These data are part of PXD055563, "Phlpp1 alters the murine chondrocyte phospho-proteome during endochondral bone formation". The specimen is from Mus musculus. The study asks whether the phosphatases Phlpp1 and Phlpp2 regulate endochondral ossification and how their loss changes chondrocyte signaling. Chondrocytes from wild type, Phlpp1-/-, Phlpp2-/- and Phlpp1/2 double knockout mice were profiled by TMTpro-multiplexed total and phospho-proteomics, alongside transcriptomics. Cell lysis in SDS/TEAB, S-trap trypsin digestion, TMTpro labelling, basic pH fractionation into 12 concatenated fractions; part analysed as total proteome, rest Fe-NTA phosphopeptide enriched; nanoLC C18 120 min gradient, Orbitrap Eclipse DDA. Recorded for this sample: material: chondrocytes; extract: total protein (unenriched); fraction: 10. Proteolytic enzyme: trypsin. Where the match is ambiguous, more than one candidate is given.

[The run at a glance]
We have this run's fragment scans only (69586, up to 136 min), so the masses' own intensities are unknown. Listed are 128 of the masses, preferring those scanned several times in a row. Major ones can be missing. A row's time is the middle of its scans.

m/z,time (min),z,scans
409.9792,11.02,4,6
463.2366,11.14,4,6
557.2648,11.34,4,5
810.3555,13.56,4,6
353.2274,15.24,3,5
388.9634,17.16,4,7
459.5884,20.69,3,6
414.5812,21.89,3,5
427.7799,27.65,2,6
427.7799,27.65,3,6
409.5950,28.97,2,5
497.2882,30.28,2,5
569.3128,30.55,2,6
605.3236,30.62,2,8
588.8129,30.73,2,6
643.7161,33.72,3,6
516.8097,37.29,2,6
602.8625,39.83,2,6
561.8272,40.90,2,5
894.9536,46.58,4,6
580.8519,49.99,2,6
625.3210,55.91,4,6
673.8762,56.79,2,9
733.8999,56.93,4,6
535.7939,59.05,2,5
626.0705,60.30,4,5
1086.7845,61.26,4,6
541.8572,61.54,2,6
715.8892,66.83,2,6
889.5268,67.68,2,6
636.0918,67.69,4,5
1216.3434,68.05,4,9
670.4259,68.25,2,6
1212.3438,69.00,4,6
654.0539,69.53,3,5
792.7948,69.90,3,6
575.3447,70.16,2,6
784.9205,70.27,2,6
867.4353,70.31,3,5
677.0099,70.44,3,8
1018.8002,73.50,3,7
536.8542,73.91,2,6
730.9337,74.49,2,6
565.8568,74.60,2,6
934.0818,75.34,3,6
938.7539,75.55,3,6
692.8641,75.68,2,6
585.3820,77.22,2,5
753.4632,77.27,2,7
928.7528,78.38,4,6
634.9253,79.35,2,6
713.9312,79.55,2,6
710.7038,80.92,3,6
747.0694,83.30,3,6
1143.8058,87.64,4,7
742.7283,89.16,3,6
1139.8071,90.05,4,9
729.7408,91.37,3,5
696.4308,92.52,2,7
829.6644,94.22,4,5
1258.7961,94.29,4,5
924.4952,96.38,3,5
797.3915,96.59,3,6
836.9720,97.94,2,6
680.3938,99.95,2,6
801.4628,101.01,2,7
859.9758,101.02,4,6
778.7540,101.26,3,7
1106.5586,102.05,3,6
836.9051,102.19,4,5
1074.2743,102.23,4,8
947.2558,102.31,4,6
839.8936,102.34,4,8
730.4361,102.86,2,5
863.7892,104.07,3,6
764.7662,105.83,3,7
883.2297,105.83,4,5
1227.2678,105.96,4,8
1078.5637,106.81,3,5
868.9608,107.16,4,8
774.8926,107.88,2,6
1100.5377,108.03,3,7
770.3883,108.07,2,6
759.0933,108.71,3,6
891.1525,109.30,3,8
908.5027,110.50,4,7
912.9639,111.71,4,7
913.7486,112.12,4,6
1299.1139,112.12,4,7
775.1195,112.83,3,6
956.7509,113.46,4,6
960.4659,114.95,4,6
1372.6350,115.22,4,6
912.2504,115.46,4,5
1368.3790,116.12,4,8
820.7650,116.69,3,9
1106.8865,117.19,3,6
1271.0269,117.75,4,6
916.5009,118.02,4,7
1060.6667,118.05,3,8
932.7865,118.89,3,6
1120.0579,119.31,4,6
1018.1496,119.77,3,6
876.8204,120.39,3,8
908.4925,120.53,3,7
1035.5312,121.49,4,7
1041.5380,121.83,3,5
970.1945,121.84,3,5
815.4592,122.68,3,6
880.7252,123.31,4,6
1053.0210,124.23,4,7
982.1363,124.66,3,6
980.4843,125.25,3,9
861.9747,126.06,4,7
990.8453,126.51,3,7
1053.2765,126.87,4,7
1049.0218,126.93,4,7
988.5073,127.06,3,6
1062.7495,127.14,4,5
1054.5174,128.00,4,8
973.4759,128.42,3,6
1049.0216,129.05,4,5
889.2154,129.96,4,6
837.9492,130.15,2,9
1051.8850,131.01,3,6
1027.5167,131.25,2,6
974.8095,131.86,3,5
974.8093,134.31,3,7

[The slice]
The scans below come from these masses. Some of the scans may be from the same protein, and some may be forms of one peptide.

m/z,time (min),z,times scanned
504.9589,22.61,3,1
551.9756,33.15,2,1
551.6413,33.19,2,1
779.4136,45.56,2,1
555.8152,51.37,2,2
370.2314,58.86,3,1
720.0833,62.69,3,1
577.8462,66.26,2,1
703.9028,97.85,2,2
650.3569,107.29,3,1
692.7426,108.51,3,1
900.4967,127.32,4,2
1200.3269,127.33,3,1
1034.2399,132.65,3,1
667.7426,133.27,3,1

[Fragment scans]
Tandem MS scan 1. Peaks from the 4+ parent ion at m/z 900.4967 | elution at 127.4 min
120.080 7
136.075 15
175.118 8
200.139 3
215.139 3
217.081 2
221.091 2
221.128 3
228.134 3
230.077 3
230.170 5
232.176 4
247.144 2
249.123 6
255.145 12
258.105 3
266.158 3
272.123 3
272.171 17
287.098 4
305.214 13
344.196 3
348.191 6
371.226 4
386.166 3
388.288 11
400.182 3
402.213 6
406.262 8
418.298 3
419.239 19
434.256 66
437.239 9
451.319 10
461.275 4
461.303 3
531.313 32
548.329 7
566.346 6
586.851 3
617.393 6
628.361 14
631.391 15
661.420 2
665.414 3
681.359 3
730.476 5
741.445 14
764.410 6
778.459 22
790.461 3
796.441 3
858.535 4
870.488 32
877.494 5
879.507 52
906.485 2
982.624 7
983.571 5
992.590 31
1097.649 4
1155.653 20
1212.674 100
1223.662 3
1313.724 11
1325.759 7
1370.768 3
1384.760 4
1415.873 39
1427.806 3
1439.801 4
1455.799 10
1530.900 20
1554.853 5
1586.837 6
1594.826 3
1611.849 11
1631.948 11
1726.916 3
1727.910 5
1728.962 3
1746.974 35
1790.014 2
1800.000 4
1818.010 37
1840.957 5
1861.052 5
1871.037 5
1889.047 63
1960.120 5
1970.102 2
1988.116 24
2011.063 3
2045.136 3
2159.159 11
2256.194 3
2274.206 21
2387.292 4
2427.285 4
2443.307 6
Candidates:
1) [TMTpro]-EPPLELK[TMTpro]DTDAAVGDNIGYITFVLFPR (0.99)
From: Actin-related protein 2/3 complex subunit 2 (Arpc2, Q9CVB6)
Peak annotations:
y1: 175.118
y2: 272.171
y3: 419.239
y5: 631.391
y6: 778.459
y7: 879.507
y8: 992.590
y9: 1155.653
y10: 1212.674
y11: 1325.759
y12: 1439.801
y14: 1611.849
b1: 434.256
b2: 531.313
b3: 628.361
b4: 741.445
b5: 870.488
b6: 983.571
b7: 1415.873
b8: 1530.900
b9: 1631.948
b10: 1746.974
b11: 1818.010
b12: 1889.047
b13: 1988.116
b14: 2045.136
b16: 2274.206
b17: 2387.292
y2-NH3: 255.145
y3-NH3: 402.213
y14-NH3: 1594.826
b10-H2O: 1728.962
b11-H2O: 1800.000
b12-H2O: 1871.037
b13-H2O: 1970.102
b16-H2O: 2256.194
b18-NH3: 2427.285
a1: 406.262
a11: 1790.014
a12: 1861.052
a13: 1960.120
int(NI-CO): 200.139
int(IT): 215.139
int(DT): 217.081
int(GY): 221.091
int(TF-CO): 221.128
int(NI): 228.134
int(DN): 230.077
int(FV): 247.144
int(TF): 249.123
int(VGD): 272.123
int(GDN): 287.098
int(TFV): 348.191
int(VGDN): 386.166
int(GDNI): 400.182
int(PPLE): 437.239
int(ITFV): 461.275
int(LK[TMTpro]D): 661.420
int(K[TMTpro]DTD): 764.410
int(ELK[TMTpro]D): 790.461
int(PPLELK[TMTpro]): 982.624
imm F: 120.080
imm Y: 136.075
cleaved tag: 305.214

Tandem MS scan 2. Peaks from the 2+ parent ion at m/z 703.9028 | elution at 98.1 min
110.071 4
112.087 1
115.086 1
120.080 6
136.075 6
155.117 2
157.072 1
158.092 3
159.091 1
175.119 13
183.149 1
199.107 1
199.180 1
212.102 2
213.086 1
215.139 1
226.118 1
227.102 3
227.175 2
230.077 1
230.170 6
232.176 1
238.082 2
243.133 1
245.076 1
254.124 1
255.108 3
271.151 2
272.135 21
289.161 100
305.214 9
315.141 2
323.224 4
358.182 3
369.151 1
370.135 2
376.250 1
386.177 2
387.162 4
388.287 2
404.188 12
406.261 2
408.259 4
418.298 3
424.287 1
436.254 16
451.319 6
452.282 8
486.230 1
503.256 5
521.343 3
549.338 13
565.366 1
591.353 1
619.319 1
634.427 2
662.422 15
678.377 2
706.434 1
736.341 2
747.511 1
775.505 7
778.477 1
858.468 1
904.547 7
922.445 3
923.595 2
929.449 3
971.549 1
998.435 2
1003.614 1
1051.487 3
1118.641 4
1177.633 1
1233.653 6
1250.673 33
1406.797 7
Candidates:
1) [TMTpro]-MILLEVN[Deamidated]NR (0.99)
From: Actin-related protein 2/3 complex subunit 2 (Arpc2, Q9CVB6)
Peak annotations:
y1: 175.119
y2: 289.161
y3: 404.188
y4: 503.256
y7: 858.468
y8: 971.549
b1: 436.254
b2: 549.338
b3: 662.422
b4: 775.505
b5: 904.547
b6: 1003.614
b7: 1118.641
y1-NH3: 158.092
y2-H2O: 271.151
y2-NH3: 272.135
y3-H2O: 386.177
y3-NH3: 387.162
y4-NH3: 486.230
a1: 408.259
a2: 521.343
a3: 634.427
a4: 747.511
precursor: 1406.797
int(IL-CO): 199.180
int(LE-CO): 215.139
int(IL): 227.175
int(N[Deamidated]N): 230.077
int(LE): 243.133
imm R-NH3: 112.087
cleaved tag: 305.214

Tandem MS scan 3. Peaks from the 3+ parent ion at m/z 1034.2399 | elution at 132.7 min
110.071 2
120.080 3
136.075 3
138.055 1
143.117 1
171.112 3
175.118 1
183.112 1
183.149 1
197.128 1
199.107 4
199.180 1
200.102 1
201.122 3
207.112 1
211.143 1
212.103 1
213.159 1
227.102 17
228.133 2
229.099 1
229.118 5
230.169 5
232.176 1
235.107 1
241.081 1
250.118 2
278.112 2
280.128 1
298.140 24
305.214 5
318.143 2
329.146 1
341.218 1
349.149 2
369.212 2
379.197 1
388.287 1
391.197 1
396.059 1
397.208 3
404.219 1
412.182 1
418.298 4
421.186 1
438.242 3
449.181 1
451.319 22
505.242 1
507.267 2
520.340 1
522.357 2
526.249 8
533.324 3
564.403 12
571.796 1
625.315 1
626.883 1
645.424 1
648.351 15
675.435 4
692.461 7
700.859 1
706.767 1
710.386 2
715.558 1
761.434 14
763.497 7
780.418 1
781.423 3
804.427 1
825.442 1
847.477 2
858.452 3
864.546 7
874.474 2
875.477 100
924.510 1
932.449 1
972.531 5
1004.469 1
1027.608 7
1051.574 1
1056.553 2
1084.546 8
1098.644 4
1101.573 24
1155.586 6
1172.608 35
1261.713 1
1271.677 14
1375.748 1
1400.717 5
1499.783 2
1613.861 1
Candidates:
1) [TMTpro]-LDDLNPEAVEVLLNYAYTAQLK[TMTpro] (0.99)
From: Influenza virus NS1A-binding protein homolog (Ivns1abp, Q920Q8)
Peak annotations:
y1: 451.319
y2: 564.403
y3: 692.461
y4: 763.497
y5: 864.546
y6: 1027.608
y7: 1098.644
y8: 1261.713
y9: 1375.748
b1: 418.298
b2: 533.324
b3: 648.351
b4: 761.434
b5: 875.477
b6: 972.531
b7: 1101.573
b8: 1172.608
b9: 1271.677
b10: 1400.717
b11: 1499.783
y3-NH3: 675.435
b5-NH3: 858.452
b7-NH3: 1084.546
b8-NH3: 1155.586
a5: 847.477
int(AV-CO): 143.117
int(AV): 171.112
int(PE-CO): 199.107
int(AQ): 200.102
int(DL-CO): 201.122
int(YA-CO): 207.112
int(NP): 212.103
int(VL): 213.159
int(PE): 227.102
int(LN): 228.133
int(DL): 229.118
int(YA): 235.107
int(NY-CO): 250.118
int(NY): 278.112
int(PEA-H2O): 280.128
int(PEA): 298.140
int(LLN): 341.218
int(NYA): 349.149
int(LNY): 391.197
int(PEAV): 397.208
int(NPEA): 412.182
int(PEAVE): 526.249
int(PEAVEV): 625.315
imm Y: 136.075
cleaved tag: 305.214

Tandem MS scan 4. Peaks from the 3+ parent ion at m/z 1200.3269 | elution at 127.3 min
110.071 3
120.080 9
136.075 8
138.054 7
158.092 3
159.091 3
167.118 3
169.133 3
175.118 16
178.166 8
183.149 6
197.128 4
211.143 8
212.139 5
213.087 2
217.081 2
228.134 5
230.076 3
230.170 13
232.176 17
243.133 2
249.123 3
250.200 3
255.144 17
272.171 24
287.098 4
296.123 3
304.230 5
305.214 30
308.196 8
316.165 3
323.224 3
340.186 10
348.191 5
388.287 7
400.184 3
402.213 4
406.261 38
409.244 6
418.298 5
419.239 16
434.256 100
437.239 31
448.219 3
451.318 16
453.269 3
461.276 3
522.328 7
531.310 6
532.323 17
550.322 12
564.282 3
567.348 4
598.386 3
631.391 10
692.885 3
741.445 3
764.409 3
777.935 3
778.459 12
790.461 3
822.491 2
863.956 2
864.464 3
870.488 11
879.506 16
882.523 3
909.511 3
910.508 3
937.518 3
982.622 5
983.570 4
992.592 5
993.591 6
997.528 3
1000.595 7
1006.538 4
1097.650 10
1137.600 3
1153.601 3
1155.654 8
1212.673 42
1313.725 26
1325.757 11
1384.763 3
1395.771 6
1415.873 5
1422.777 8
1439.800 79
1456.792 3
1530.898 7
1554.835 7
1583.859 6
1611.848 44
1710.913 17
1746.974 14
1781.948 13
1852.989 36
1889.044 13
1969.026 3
The same neutral mass as scan 1, at another charge and at about the same time. Shared peaks include that scan's y6, y7, y8, y9, y10, y11, y12 and y14.
Candidates:
1) [TMTpro]-EPPLELK[TMTpro]DTDAAVGDNIGYITFVLFPR (0.99)
From: Actin-related protein 2/3 complex subunit 2 (Arpc2, Q9CVB6)
Peak annotations:
y1: 175.118
y2: 272.171
y3: 419.239
y4: 532.323
y5: 631.391
y6: 778.459
y7: 879.506
y8: 992.592
y9: 1155.654
y10: 1212.673
y11: 1325.757
y12: 1439.800
y13: 1554.835
y14: 1611.848
y15: 1710.913
y16: 1781.948
y17: 1852.989
b1: 434.256
b2: 531.310
b4: 741.445
b5: 870.488
b6: 983.570
b7: 1415.873
b8: 1530.898
b10: 1746.974
b11++: 909.511
b12: 1889.044
b16++: 1137.600
y1-NH3: 158.092
y2-NH3: 255.144
y3-NH3: 402.213
y12-NH3: 1422.777
a1: 406.261
int(PL-CO): 183.149
int(PL): 211.143
int(DT): 217.081
int(NI): 228.134
int(DN): 230.076
int(LE): 243.133
int(TF): 249.123
int(GDN): 287.098
int(PPL): 308.196
int(PLE): 340.186
int(TFV): 348.191
int(GDNI): 400.184
int(PPLE): 437.239
int(NIGY): 448.219
int(PLEL): 453.269
int(ITFV): 461.276
int(PPLEL): 550.322
int(K[TMTpro]DTD): 764.409
int(ELK[TMTpro]D): 790.461
int(PPLELK[TMTpro]): 982.622
int(PLELK[TMTpro]D): 1000.595
imm F: 120.080
imm Y: 136.075
cleaved tag: 305.214

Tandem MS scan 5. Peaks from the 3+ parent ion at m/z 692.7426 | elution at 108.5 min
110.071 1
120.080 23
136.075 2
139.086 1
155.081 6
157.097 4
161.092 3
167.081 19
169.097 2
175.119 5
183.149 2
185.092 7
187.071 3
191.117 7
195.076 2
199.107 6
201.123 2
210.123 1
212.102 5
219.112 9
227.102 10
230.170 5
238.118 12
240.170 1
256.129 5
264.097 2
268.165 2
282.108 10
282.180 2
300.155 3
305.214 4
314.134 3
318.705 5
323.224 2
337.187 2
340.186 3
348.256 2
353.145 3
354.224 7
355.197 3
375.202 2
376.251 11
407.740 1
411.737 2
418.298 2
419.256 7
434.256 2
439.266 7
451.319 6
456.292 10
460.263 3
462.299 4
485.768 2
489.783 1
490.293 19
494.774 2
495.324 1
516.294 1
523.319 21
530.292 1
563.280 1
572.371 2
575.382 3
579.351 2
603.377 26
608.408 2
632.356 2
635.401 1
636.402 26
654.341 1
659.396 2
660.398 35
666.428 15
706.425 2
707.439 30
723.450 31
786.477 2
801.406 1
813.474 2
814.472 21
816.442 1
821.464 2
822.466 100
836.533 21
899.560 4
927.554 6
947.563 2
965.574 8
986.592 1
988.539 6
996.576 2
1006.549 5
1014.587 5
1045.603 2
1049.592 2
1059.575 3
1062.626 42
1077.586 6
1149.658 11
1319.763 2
Candidates:
1) [TMTpro]-NALGPGLSPELGPLPALR (0.99)
From: Leucine-rich repeat-containing protein 47 (Lrrc47, Q505F5)
Peak annotations:
y1: 175.119
y4: 456.292
y6: 666.428
y7: 723.450
y8: 836.533
y9: 965.574
y10: 1062.626
y11: 1149.658
y13: 1319.763
b1: 419.256
b2: 490.293
b3: 603.377
b4: 660.398
b6: 814.472
b7: 927.554
b8: 1014.587
y4-NH3: 439.266
y7-NH3: 706.425
y9-H2O: 947.563
y10-NH3: 1045.603
b8-H2O: 996.576
a2: 462.299
a3: 575.382
a6: 786.477
a7: 899.560
a8: 986.592
int(GPG): 212.102
int(LGP): 268.165
int(LPA): 282.180
int(ELG): 300.155
int(SPE): 314.134
int(PEL): 340.186
int(PGLS): 355.197
cleaved tag: 305.214

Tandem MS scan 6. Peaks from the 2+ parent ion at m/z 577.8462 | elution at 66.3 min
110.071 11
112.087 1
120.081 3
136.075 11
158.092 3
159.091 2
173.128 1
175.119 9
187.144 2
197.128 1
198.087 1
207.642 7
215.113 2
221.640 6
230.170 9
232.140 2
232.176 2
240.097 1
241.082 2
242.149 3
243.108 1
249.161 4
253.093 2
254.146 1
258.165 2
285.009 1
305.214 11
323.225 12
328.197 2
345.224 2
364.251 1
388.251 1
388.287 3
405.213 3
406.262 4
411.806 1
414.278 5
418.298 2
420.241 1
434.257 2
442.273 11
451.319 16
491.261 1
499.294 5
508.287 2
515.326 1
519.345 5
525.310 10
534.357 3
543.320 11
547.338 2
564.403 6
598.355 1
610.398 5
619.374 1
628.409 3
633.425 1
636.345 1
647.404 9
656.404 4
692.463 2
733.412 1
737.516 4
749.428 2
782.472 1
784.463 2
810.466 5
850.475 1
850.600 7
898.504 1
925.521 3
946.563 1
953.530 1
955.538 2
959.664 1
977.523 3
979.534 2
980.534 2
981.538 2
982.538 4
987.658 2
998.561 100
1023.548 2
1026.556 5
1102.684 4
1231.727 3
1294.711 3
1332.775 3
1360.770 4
Candidates:
1) [TMTpro]-TLQYLGR (0.90)
From: Small ribosomal subunit protein mS25 (Mrps25, Q9D125)
Peak annotations:
y1: 175.119
y2: 232.140
y3: 345.224
y4: 508.287
y5: 636.345
y6: 749.428
b1: 406.262
b2: 519.345
b3: 647.404
b4: 810.466
y1-NH3: 158.092
y2-NH3: 215.113
y3-NH3: 328.197
y4-NH3: 491.261
a4: 782.472
imm R-NH3: 112.087
imm Y: 136.075
cleaved tag: 305.214

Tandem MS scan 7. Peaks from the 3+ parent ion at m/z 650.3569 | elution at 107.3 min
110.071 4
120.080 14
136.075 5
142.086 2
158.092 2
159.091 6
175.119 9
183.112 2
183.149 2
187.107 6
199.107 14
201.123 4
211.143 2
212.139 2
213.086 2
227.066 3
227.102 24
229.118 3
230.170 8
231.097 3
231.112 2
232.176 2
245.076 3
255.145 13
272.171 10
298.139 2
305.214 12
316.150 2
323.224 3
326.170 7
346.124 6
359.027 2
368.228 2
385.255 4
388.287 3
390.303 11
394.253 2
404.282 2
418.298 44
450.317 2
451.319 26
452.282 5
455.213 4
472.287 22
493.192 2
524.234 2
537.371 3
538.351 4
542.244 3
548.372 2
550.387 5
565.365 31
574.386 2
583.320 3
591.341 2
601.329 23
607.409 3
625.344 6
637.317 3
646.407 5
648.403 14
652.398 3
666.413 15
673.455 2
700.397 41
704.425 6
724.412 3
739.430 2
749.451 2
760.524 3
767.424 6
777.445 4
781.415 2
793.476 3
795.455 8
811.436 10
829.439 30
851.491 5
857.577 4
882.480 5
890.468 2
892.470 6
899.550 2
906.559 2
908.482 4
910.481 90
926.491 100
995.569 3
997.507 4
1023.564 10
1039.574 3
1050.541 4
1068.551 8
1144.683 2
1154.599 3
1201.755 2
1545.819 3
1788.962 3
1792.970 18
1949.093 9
Candidates:
1) [TMTpro]-IFTEDLPEVESLPR (0.99)
From: Vam6/Vps39-like protein (Vps39, Q8R5L3)
Peak annotations:
y1: 175.119
y2: 272.171
y3: 385.255
y4: 472.287
y5: 601.329
y6: 700.397
y7: 829.439
y8: 926.491
y9: 1039.574
y10: 1154.599
b1: 418.298
b2: 565.365
b3: 666.413
b4: 795.455
b5: 910.481
b6: 1023.564
y1-NH3: 158.092
y2-NH3: 255.145
y3-NH3: 368.228
y5-H2O: 583.320
y7-H2O: 811.436
y8-H2O: 908.482
b3-H2O: 648.403
b4-H2O: 777.445
b5-H2O: 892.470
a1: 390.303
a2: 537.371
a6: 995.569
int(SL-H2O): 183.112
int(LP-CO): 183.149
int(PE-CO): 199.107
int(SL): 201.123
int(LP): 211.143
int(TE-H2O): 213.086
int(ED-H2O): 227.066
int(PE): 227.102
int(DL): 229.118
int(TE): 231.097
int(ED): 245.076
int(VES-H2O): 298.139
int(VES): 316.150
int(DLP): 326.170
int(TED): 346.124
int(EDLP): 455.213
int(FTED): 493.192
int(PEVES): 542.244
imm F: 120.080
cleaved tag: 305.214

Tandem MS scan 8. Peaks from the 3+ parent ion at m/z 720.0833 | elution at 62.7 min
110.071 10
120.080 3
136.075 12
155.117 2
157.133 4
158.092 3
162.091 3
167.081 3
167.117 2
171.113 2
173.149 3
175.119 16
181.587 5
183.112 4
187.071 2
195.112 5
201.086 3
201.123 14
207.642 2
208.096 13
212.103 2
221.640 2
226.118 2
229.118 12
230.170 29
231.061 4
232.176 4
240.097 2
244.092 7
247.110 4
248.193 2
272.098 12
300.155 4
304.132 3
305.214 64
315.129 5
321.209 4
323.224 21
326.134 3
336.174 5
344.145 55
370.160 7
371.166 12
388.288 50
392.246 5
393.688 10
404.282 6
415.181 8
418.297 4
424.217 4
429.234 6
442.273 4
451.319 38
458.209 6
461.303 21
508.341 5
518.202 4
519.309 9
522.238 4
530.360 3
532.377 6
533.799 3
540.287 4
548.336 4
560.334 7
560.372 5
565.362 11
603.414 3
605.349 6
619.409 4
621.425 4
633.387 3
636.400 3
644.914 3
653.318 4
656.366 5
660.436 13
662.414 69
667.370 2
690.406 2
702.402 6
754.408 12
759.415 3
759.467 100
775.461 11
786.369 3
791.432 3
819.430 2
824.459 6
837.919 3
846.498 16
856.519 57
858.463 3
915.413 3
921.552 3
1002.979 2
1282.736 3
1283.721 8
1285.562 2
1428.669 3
Candidates:
1) IDDIADGAVK[TMTpro]PPPNK[TMTpro] (0.99)
From: Hepatoma-derived growth factor-related protein 2 (Hdgfl2, Q3UMU9)
Peak annotations:
y1: 451.319
y2: 565.362
y3: 662.414
y4: 759.467
y5: 856.519
y6++: 644.914
b2: 229.118
b3: 344.145
y2-NH3: 548.336
y6-NH3++: 636.400
b3-H2O: 326.134
a2: 201.123
int(ADG): 244.092
int(DIA): 300.155
int(ADGA): 315.129
int(DDIA): 415.181
int(AVK[TMTpro]): 603.414
int(GAVK[TMTpro]): 660.436
cleaved tag: 305.214

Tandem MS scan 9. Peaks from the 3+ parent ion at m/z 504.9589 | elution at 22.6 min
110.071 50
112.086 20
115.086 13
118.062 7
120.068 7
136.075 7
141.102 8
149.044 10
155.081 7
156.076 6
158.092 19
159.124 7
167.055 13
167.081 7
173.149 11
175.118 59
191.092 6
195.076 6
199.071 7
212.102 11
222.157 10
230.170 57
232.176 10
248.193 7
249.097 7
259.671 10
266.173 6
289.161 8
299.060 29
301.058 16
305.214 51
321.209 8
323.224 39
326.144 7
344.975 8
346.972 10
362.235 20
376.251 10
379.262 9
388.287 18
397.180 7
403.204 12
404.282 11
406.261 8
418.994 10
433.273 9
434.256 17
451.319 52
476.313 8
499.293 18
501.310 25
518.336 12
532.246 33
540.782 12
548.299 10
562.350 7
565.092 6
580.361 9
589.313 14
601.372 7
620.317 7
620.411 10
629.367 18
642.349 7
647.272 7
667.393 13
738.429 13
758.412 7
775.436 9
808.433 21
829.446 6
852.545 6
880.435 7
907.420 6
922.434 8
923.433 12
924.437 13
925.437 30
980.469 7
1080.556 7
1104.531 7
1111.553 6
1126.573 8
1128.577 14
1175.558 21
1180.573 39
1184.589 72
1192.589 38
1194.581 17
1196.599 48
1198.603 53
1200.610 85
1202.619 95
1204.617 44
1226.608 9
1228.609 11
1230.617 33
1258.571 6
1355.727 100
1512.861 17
Candidates:
1) [TMTpro]-GRQEASEK[TMTpro] (0.90)
From: Leucine-rich repeat-containing protein 47 (Lrrc47, Q505F5)
Peak annotations:
y1: 451.319
y2: 580.361
y3: 667.393
y4: 738.429
b1: 362.235
b2: 518.336
b2++: 259.671
b4: 775.436
y2-H2O: 562.350
b2-NH3: 501.310
b3-NH3: 629.367
b4-NH3: 758.412
b5-NH3: 829.446
precursor: 1512.861
imm R-NH3: 112.086
cleaved tag: 305.214

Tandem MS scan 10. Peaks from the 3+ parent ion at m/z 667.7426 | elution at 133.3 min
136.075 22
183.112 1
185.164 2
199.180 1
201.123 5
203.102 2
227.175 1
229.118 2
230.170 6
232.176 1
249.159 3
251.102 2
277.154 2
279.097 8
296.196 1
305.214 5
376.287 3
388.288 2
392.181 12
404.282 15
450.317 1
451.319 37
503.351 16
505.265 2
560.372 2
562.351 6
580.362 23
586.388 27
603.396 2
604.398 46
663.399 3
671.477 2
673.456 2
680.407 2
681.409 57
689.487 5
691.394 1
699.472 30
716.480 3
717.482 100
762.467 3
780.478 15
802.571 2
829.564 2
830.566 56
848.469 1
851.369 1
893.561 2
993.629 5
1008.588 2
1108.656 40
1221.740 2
Candidates:
1) [TMTpro]-VVTLLYDLVTEK[TMTpro] (0.99)
From: Nucleotide exchange factor SIL1 (Sil1, Q9EPK6)
Peak annotations:
y1: 451.319
y2: 580.362
y3: 681.409
y4: 780.478
y5: 893.561
y6: 1008.588
b1: 404.282
b2: 503.351
b3: 604.398
b4: 717.482
b5: 830.566
b6: 993.629
b7: 1108.656
b8: 1221.740
y2-H2O: 562.351
y3-H2O: 663.399
y4-H2O: 762.467
b3-H2O: 586.388
b4-H2O: 699.472
a1: 376.287
a4: 689.487
a5: 802.571
int(VT-H2O): 183.112
int(LL-CO): 199.180
int(VT): 201.123
int(LL): 227.175
int(DL): 229.118
int(LY-CO): 249.159
int(YD-CO): 251.102
int(LY): 277.154
int(YD): 279.097
int(LYD): 392.181
int(LLYD): 505.265
imm Y: 136.075
cleaved tag: 305.214

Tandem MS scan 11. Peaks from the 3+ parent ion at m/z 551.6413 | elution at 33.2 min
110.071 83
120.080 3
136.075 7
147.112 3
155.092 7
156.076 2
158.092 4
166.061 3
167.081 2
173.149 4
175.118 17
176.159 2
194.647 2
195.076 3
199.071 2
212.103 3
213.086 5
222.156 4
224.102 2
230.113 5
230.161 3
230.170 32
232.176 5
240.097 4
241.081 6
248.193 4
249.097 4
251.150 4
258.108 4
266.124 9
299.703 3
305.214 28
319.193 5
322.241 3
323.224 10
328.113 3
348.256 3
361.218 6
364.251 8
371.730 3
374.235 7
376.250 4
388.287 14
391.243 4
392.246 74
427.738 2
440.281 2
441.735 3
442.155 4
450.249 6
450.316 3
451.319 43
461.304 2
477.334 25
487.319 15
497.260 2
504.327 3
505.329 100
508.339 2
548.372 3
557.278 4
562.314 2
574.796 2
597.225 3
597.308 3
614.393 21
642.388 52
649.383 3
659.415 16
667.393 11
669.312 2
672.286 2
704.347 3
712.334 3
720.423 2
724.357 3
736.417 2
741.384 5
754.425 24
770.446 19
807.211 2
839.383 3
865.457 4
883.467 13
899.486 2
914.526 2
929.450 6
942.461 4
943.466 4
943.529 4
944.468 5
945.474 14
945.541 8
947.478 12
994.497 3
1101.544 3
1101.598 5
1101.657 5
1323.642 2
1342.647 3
Candidates:
1) [TMTpro]-SIHQESDTK[TMTpro] (0.99)
From: Nucleotide exchange factor SIL1 (Sil1, Q9EPK6)
Peak annotations:
y1: 451.319
y3: 667.393
y4: 754.425
y5: 883.467
y7++: 574.796
b1: 392.246
b2: 505.329
b3: 642.388
b4: 770.446
b5: 899.486
b5++: 450.249
b7: 1101.544
y3-H2O: 649.383
y4-H2O: 736.417
y5-H2O: 865.457
y6-NH3: 994.497
y6-H2O++: 497.260
b2-H2O: 487.319
b5-NH3++: 441.735
a1: 364.251
a2: 477.334
a3: 614.393
int(QE-CO): 230.113
int(QE-H2O): 240.097
int(IH): 251.150
int(QE): 258.108
int(HQ): 266.124
imm H: 110.071
cleaved tag: 305.214

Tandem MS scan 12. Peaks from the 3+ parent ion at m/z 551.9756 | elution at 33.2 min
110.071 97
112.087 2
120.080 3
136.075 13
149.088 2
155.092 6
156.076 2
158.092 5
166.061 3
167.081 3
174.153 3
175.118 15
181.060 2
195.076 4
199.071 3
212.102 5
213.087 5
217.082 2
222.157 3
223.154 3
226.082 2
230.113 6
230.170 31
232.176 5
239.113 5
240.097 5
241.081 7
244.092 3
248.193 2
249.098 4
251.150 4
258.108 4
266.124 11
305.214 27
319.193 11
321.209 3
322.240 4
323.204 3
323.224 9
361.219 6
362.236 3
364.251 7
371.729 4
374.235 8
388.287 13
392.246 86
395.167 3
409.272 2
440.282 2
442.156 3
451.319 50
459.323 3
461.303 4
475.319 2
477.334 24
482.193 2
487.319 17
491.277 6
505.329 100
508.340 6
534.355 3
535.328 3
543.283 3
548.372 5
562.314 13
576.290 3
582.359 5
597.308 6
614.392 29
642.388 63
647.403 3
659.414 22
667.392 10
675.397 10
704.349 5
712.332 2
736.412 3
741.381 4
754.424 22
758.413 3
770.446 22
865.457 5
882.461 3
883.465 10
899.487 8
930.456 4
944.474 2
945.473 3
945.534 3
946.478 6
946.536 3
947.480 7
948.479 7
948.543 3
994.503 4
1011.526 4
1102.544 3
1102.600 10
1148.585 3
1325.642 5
Candidates:
1) [TMTpro]-SIHQESDTK[TMTpro] at M+1 (0.99)
From: Nucleotide exchange factor SIL1 (Sil1, Q9EPK6)
Peak annotations:
y1: 451.319
y3: 667.392
y4: 754.424
y5: 883.465
y6: 1011.526
y7: 1148.585
b1: 392.246
b2: 505.329
b3: 642.388
b4: 770.446
b5: 899.487
y2-H2O: 534.355
y4-H2O: 736.412
y5-H2O: 865.457
y6-NH3: 994.503
b2-H2O: 487.319
b5-NH3: 882.461
a1: 364.251
a2: 477.334
a3: 614.392
int(ES-H2O): 199.071
int(ES): 217.082
int(IH-CO): 223.154
int(QE-CO): 230.113
int(QE-H2O): 240.097
int(IH): 251.150
int(QE): 258.108
int(HQ): 266.124
int(HQE): 395.167
imm H: 110.071
cleaved tag: 305.214

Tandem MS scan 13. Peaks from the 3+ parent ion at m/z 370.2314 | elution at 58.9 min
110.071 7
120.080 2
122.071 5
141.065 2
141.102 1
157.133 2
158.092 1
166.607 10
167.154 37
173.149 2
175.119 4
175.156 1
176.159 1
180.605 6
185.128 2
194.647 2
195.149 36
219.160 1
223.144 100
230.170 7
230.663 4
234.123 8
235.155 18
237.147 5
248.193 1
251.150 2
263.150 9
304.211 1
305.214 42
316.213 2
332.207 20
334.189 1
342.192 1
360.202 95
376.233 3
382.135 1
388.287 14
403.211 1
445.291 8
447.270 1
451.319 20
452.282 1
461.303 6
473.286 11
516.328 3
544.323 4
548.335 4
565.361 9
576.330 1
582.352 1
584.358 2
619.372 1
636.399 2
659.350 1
Candidates:
1) [TMTpro]-FIIANAR (0.30)
2) [TMTpro]-FLLANAR (0.30)
3) something else (0.40)
The sequence fits with Ile and with Leu.
From: Voltage-gated inwardly rectifying potassium channel KCNH2 (Kcnh2, O35219) (or a close relative), if the peptide is right
Peak annotations (top candidate):
y1: 175.119
y3: 360.202
y3++: 180.605
y5: 544.323
b1: 452.282
b2: 565.361
y1-NH3: 158.092
y3-H2O: 342.192
imm F: 120.080
cleaved tag: 305.214

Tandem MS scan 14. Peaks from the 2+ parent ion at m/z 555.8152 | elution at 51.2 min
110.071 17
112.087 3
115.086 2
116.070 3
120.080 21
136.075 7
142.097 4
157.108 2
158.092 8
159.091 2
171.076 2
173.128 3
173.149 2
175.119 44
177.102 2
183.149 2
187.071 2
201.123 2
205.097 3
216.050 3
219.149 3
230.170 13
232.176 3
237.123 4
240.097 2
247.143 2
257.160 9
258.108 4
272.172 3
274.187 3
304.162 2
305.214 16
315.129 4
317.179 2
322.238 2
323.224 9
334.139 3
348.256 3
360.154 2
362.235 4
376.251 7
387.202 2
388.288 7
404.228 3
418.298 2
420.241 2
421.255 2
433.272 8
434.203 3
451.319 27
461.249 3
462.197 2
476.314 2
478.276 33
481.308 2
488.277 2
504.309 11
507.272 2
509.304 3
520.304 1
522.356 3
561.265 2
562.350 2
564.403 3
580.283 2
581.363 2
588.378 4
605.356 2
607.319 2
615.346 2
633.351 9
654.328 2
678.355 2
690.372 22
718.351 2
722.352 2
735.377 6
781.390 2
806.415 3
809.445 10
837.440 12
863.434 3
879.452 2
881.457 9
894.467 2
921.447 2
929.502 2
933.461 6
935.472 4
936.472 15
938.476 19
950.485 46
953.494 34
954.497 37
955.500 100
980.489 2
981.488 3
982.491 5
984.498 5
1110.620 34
Candidates:
1) [TMTpro]-AGAEGFVR (0.99)
From: Protein HTATIP2 (Htatip2, Q9Z2G9)
Peak annotations:
y1: 175.119
y2: 274.187
y3: 421.255
y4: 478.276
y5: 607.319
y5++: 304.162
y6: 678.355
y7: 735.377
b1: 376.251
b2: 433.272
b3: 504.309
b4: 633.351
b5: 690.372
b6: 837.440
y1-H2O: 157.108
y1-NH3: 158.092
y2-NH3: 257.160
y3-NH3: 404.228
y4-NH3: 461.249
y7-NH3: 718.351
b4-H2O: 615.346
a1: 348.256
a3: 476.314
a4: 605.356
a6: 809.445
precursor: 1110.620
int(GAE-H2O): 240.097
int(GAE): 258.108
int(GAEG): 315.129
int(EGF): 334.139
imm R-NH3: 112.087
imm F: 120.080
cleaved tag: 305.214

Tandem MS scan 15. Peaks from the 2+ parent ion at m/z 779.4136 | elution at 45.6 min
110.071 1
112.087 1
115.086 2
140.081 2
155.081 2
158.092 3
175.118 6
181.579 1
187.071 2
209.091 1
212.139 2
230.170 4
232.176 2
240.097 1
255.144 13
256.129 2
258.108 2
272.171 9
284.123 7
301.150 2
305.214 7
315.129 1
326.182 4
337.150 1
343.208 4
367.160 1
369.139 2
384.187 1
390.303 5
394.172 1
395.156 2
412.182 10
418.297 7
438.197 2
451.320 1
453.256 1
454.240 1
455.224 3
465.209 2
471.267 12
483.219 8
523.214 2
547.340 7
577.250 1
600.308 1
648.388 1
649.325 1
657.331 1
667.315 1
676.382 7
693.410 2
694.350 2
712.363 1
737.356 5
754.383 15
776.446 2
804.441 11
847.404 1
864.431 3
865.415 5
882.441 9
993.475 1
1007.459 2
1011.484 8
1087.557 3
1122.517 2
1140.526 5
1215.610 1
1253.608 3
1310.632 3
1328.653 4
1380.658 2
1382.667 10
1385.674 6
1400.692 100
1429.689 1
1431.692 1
Candidates:
1) [TMTpro]-LEEQPGEQAPR (0.99)
From: Hepatoma-derived growth factor-related protein 2 (Hdgfl2, Q3UMU9)
Peak annotations:
y1: 175.118
y2: 272.171
y3: 343.208
y4: 471.267
y5: 600.308
y6: 657.331
y7: 754.383
y8: 882.441
y9: 1011.484
y10: 1140.526
b1: 418.297
b2: 547.340
b3: 676.382
b4: 804.441
b7: 1087.557
b8: 1215.610
y1-NH3: 158.092
y2-NH3: 255.144
y3-NH3: 326.182
y4-H2O: 453.256
y4-NH3: 454.240
y7-NH3: 737.356
y8-H2O: 864.431
y8-NH3: 865.415
y9-H2O: 993.475
y10-H2O: 1122.517
a1: 390.303
a3: 648.388
a4: 776.446
int(PGE): 284.123
int(GEQ): 315.129
int(EQPG): 412.182
int(PGEQA): 483.219
imm R-NH3: 112.087
cleaved tag: 305.214

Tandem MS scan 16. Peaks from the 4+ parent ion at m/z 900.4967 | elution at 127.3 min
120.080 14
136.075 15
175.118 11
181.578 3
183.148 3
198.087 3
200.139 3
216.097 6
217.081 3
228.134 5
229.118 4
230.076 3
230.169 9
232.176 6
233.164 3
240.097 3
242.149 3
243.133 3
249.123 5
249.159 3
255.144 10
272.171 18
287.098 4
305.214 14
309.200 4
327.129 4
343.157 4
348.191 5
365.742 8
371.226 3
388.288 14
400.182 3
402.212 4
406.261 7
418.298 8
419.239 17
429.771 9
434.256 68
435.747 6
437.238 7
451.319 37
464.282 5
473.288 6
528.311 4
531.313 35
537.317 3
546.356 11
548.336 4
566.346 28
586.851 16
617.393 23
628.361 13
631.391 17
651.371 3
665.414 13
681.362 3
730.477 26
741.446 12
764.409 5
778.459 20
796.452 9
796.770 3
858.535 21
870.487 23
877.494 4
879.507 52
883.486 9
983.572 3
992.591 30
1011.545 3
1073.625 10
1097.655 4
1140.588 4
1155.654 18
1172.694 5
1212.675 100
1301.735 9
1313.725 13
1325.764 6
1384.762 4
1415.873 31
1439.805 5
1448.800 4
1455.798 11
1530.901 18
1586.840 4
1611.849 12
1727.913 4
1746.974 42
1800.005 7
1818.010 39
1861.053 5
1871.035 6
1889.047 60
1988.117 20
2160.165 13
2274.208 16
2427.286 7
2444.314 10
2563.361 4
The same precursor as scan 1 and at about the same time. Recurring here: that scan's y6, y7, y8, y9, y10, y11, y12 and y14.
Candidates:
1) [TMTpro]-EPPLELK[TMTpro]DTDAAVGDNIGYITFVLFPR (0.99)
From: Actin-related protein 2/3 complex subunit 2 (Arpc2, Q9CVB6)
Peak annotations:
y1: 175.118
y2: 272.171
y3: 419.239
y5: 631.391
y6: 778.459
y7: 879.507
y8: 992.591
y9: 1155.654
y10: 1212.675
y11: 1325.764
y12: 1439.805
y14: 1611.849
b1: 434.256
b2: 531.313
b3: 628.361
b4: 741.446
b5: 870.487
b6: 983.572
b7: 1415.873
b8: 1530.901
b10: 1746.974
b11: 1818.010
b12: 1889.047
b13: 1988.117
b15: 2160.165
b16: 2274.208
b18: 2444.314
y2-NH3: 255.144
y3-NH3: 402.212
b11-H2O: 1800.005
b12-H2O: 1871.035
b18-NH3: 2427.286
a1: 406.261
a12: 1861.053
int(NI-CO): 200.139
int(DT): 217.081
int(NI): 228.134
int(DN): 230.076
int(AAV): 242.149
int(LE): 243.133
int(TF): 249.123
int(GDN): 287.098
int(TFV): 348.191
int(GDNI): 400.182
int(PPLE): 437.238
int(K[TMTpro]D): 548.336
int(K[TMTpro]DTD): 764.409
imm F: 120.080
imm Y: 136.075
cleaved tag: 305.214

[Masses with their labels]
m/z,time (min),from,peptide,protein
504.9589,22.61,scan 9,[TMTpro]-GRQEASEK[TMTpro],Lrrc47
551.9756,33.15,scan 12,[TMTpro]-SIHQESDTK[TMTpro] at M+1,Sil1
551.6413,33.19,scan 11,[TMTpro]-SIHQESDTK[TMTpro],Sil1
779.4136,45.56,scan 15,[TMTpro]-LEEQPGEQAPR,Hdgfl2
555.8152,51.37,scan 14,[TMTpro]-AGAEGFVR,Htatip2
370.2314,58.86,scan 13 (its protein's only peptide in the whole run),[TMTpro]-FIIANAR (only a guess),"Kcnh2 (or a close relative), if the peptide is right (rests on one peptide)"
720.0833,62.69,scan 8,IDDIADGAVK[TMTpro]PPPNK[TMTpro],Hdgfl2
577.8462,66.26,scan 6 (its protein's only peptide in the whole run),[TMTpro]-TLQYLGR,Mrps25 (rests on one peptide)
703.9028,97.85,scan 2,[TMTpro]-MILLEVN[Deamidated]NR,Arpc2
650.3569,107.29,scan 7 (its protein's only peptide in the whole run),[TMTpro]-IFTEDLPEVESLPR,Vps39 (rests on one peptide)
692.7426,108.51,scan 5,[TMTpro]-NALGPGLSPELGPLPALR,Lrrc47
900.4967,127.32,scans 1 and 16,[TMTpro]-EPPLELK[TMTpro]DTDAAVGDNIGYITFVLFPR,Arpc2
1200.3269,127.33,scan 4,[TMTpro]-EPPLELK[TMTpro]DTDAAVGDNIGYITFVLFPR,Arpc2
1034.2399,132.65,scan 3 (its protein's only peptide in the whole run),[TMTpro]-LDDLNPEAVEVLLNYAYTAQLK[TMTpro],Ivns1abp (rests on one peptide)
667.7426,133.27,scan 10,[TMTpro]-VVTLLYDLVTEK[TMTpro],Sil1

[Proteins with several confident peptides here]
- Scans 1, 2, 4 and 16: 2 peptides of Actin-related protein 2/3 complex subunit 2 (Arpc2, Q9CVB6). These scans cover residues 1-9 and 204-230 of its 300 residues.
- Scans 5 and 9: 2 peptides of Leucine-rich repeat-containing protein 47 (Lrrc47, Q505F5). These scans cover residues 87-104 and 271-278 of its 581 residues.
- Scans 8 and 15: 2 peptides of Hepatoma-derived growth factor-related protein 2 (Hdgfl2, Q3UMU9). These scans cover residues 25-39 and 572-582 of its 669 residues.
- Scans 10, 11 and 12: 2 peptides of Nucleotide exchange factor SIL1 (Sil1, Q9EPK6). These scans cover residues 46-54 and 336-347 of its 465 residues.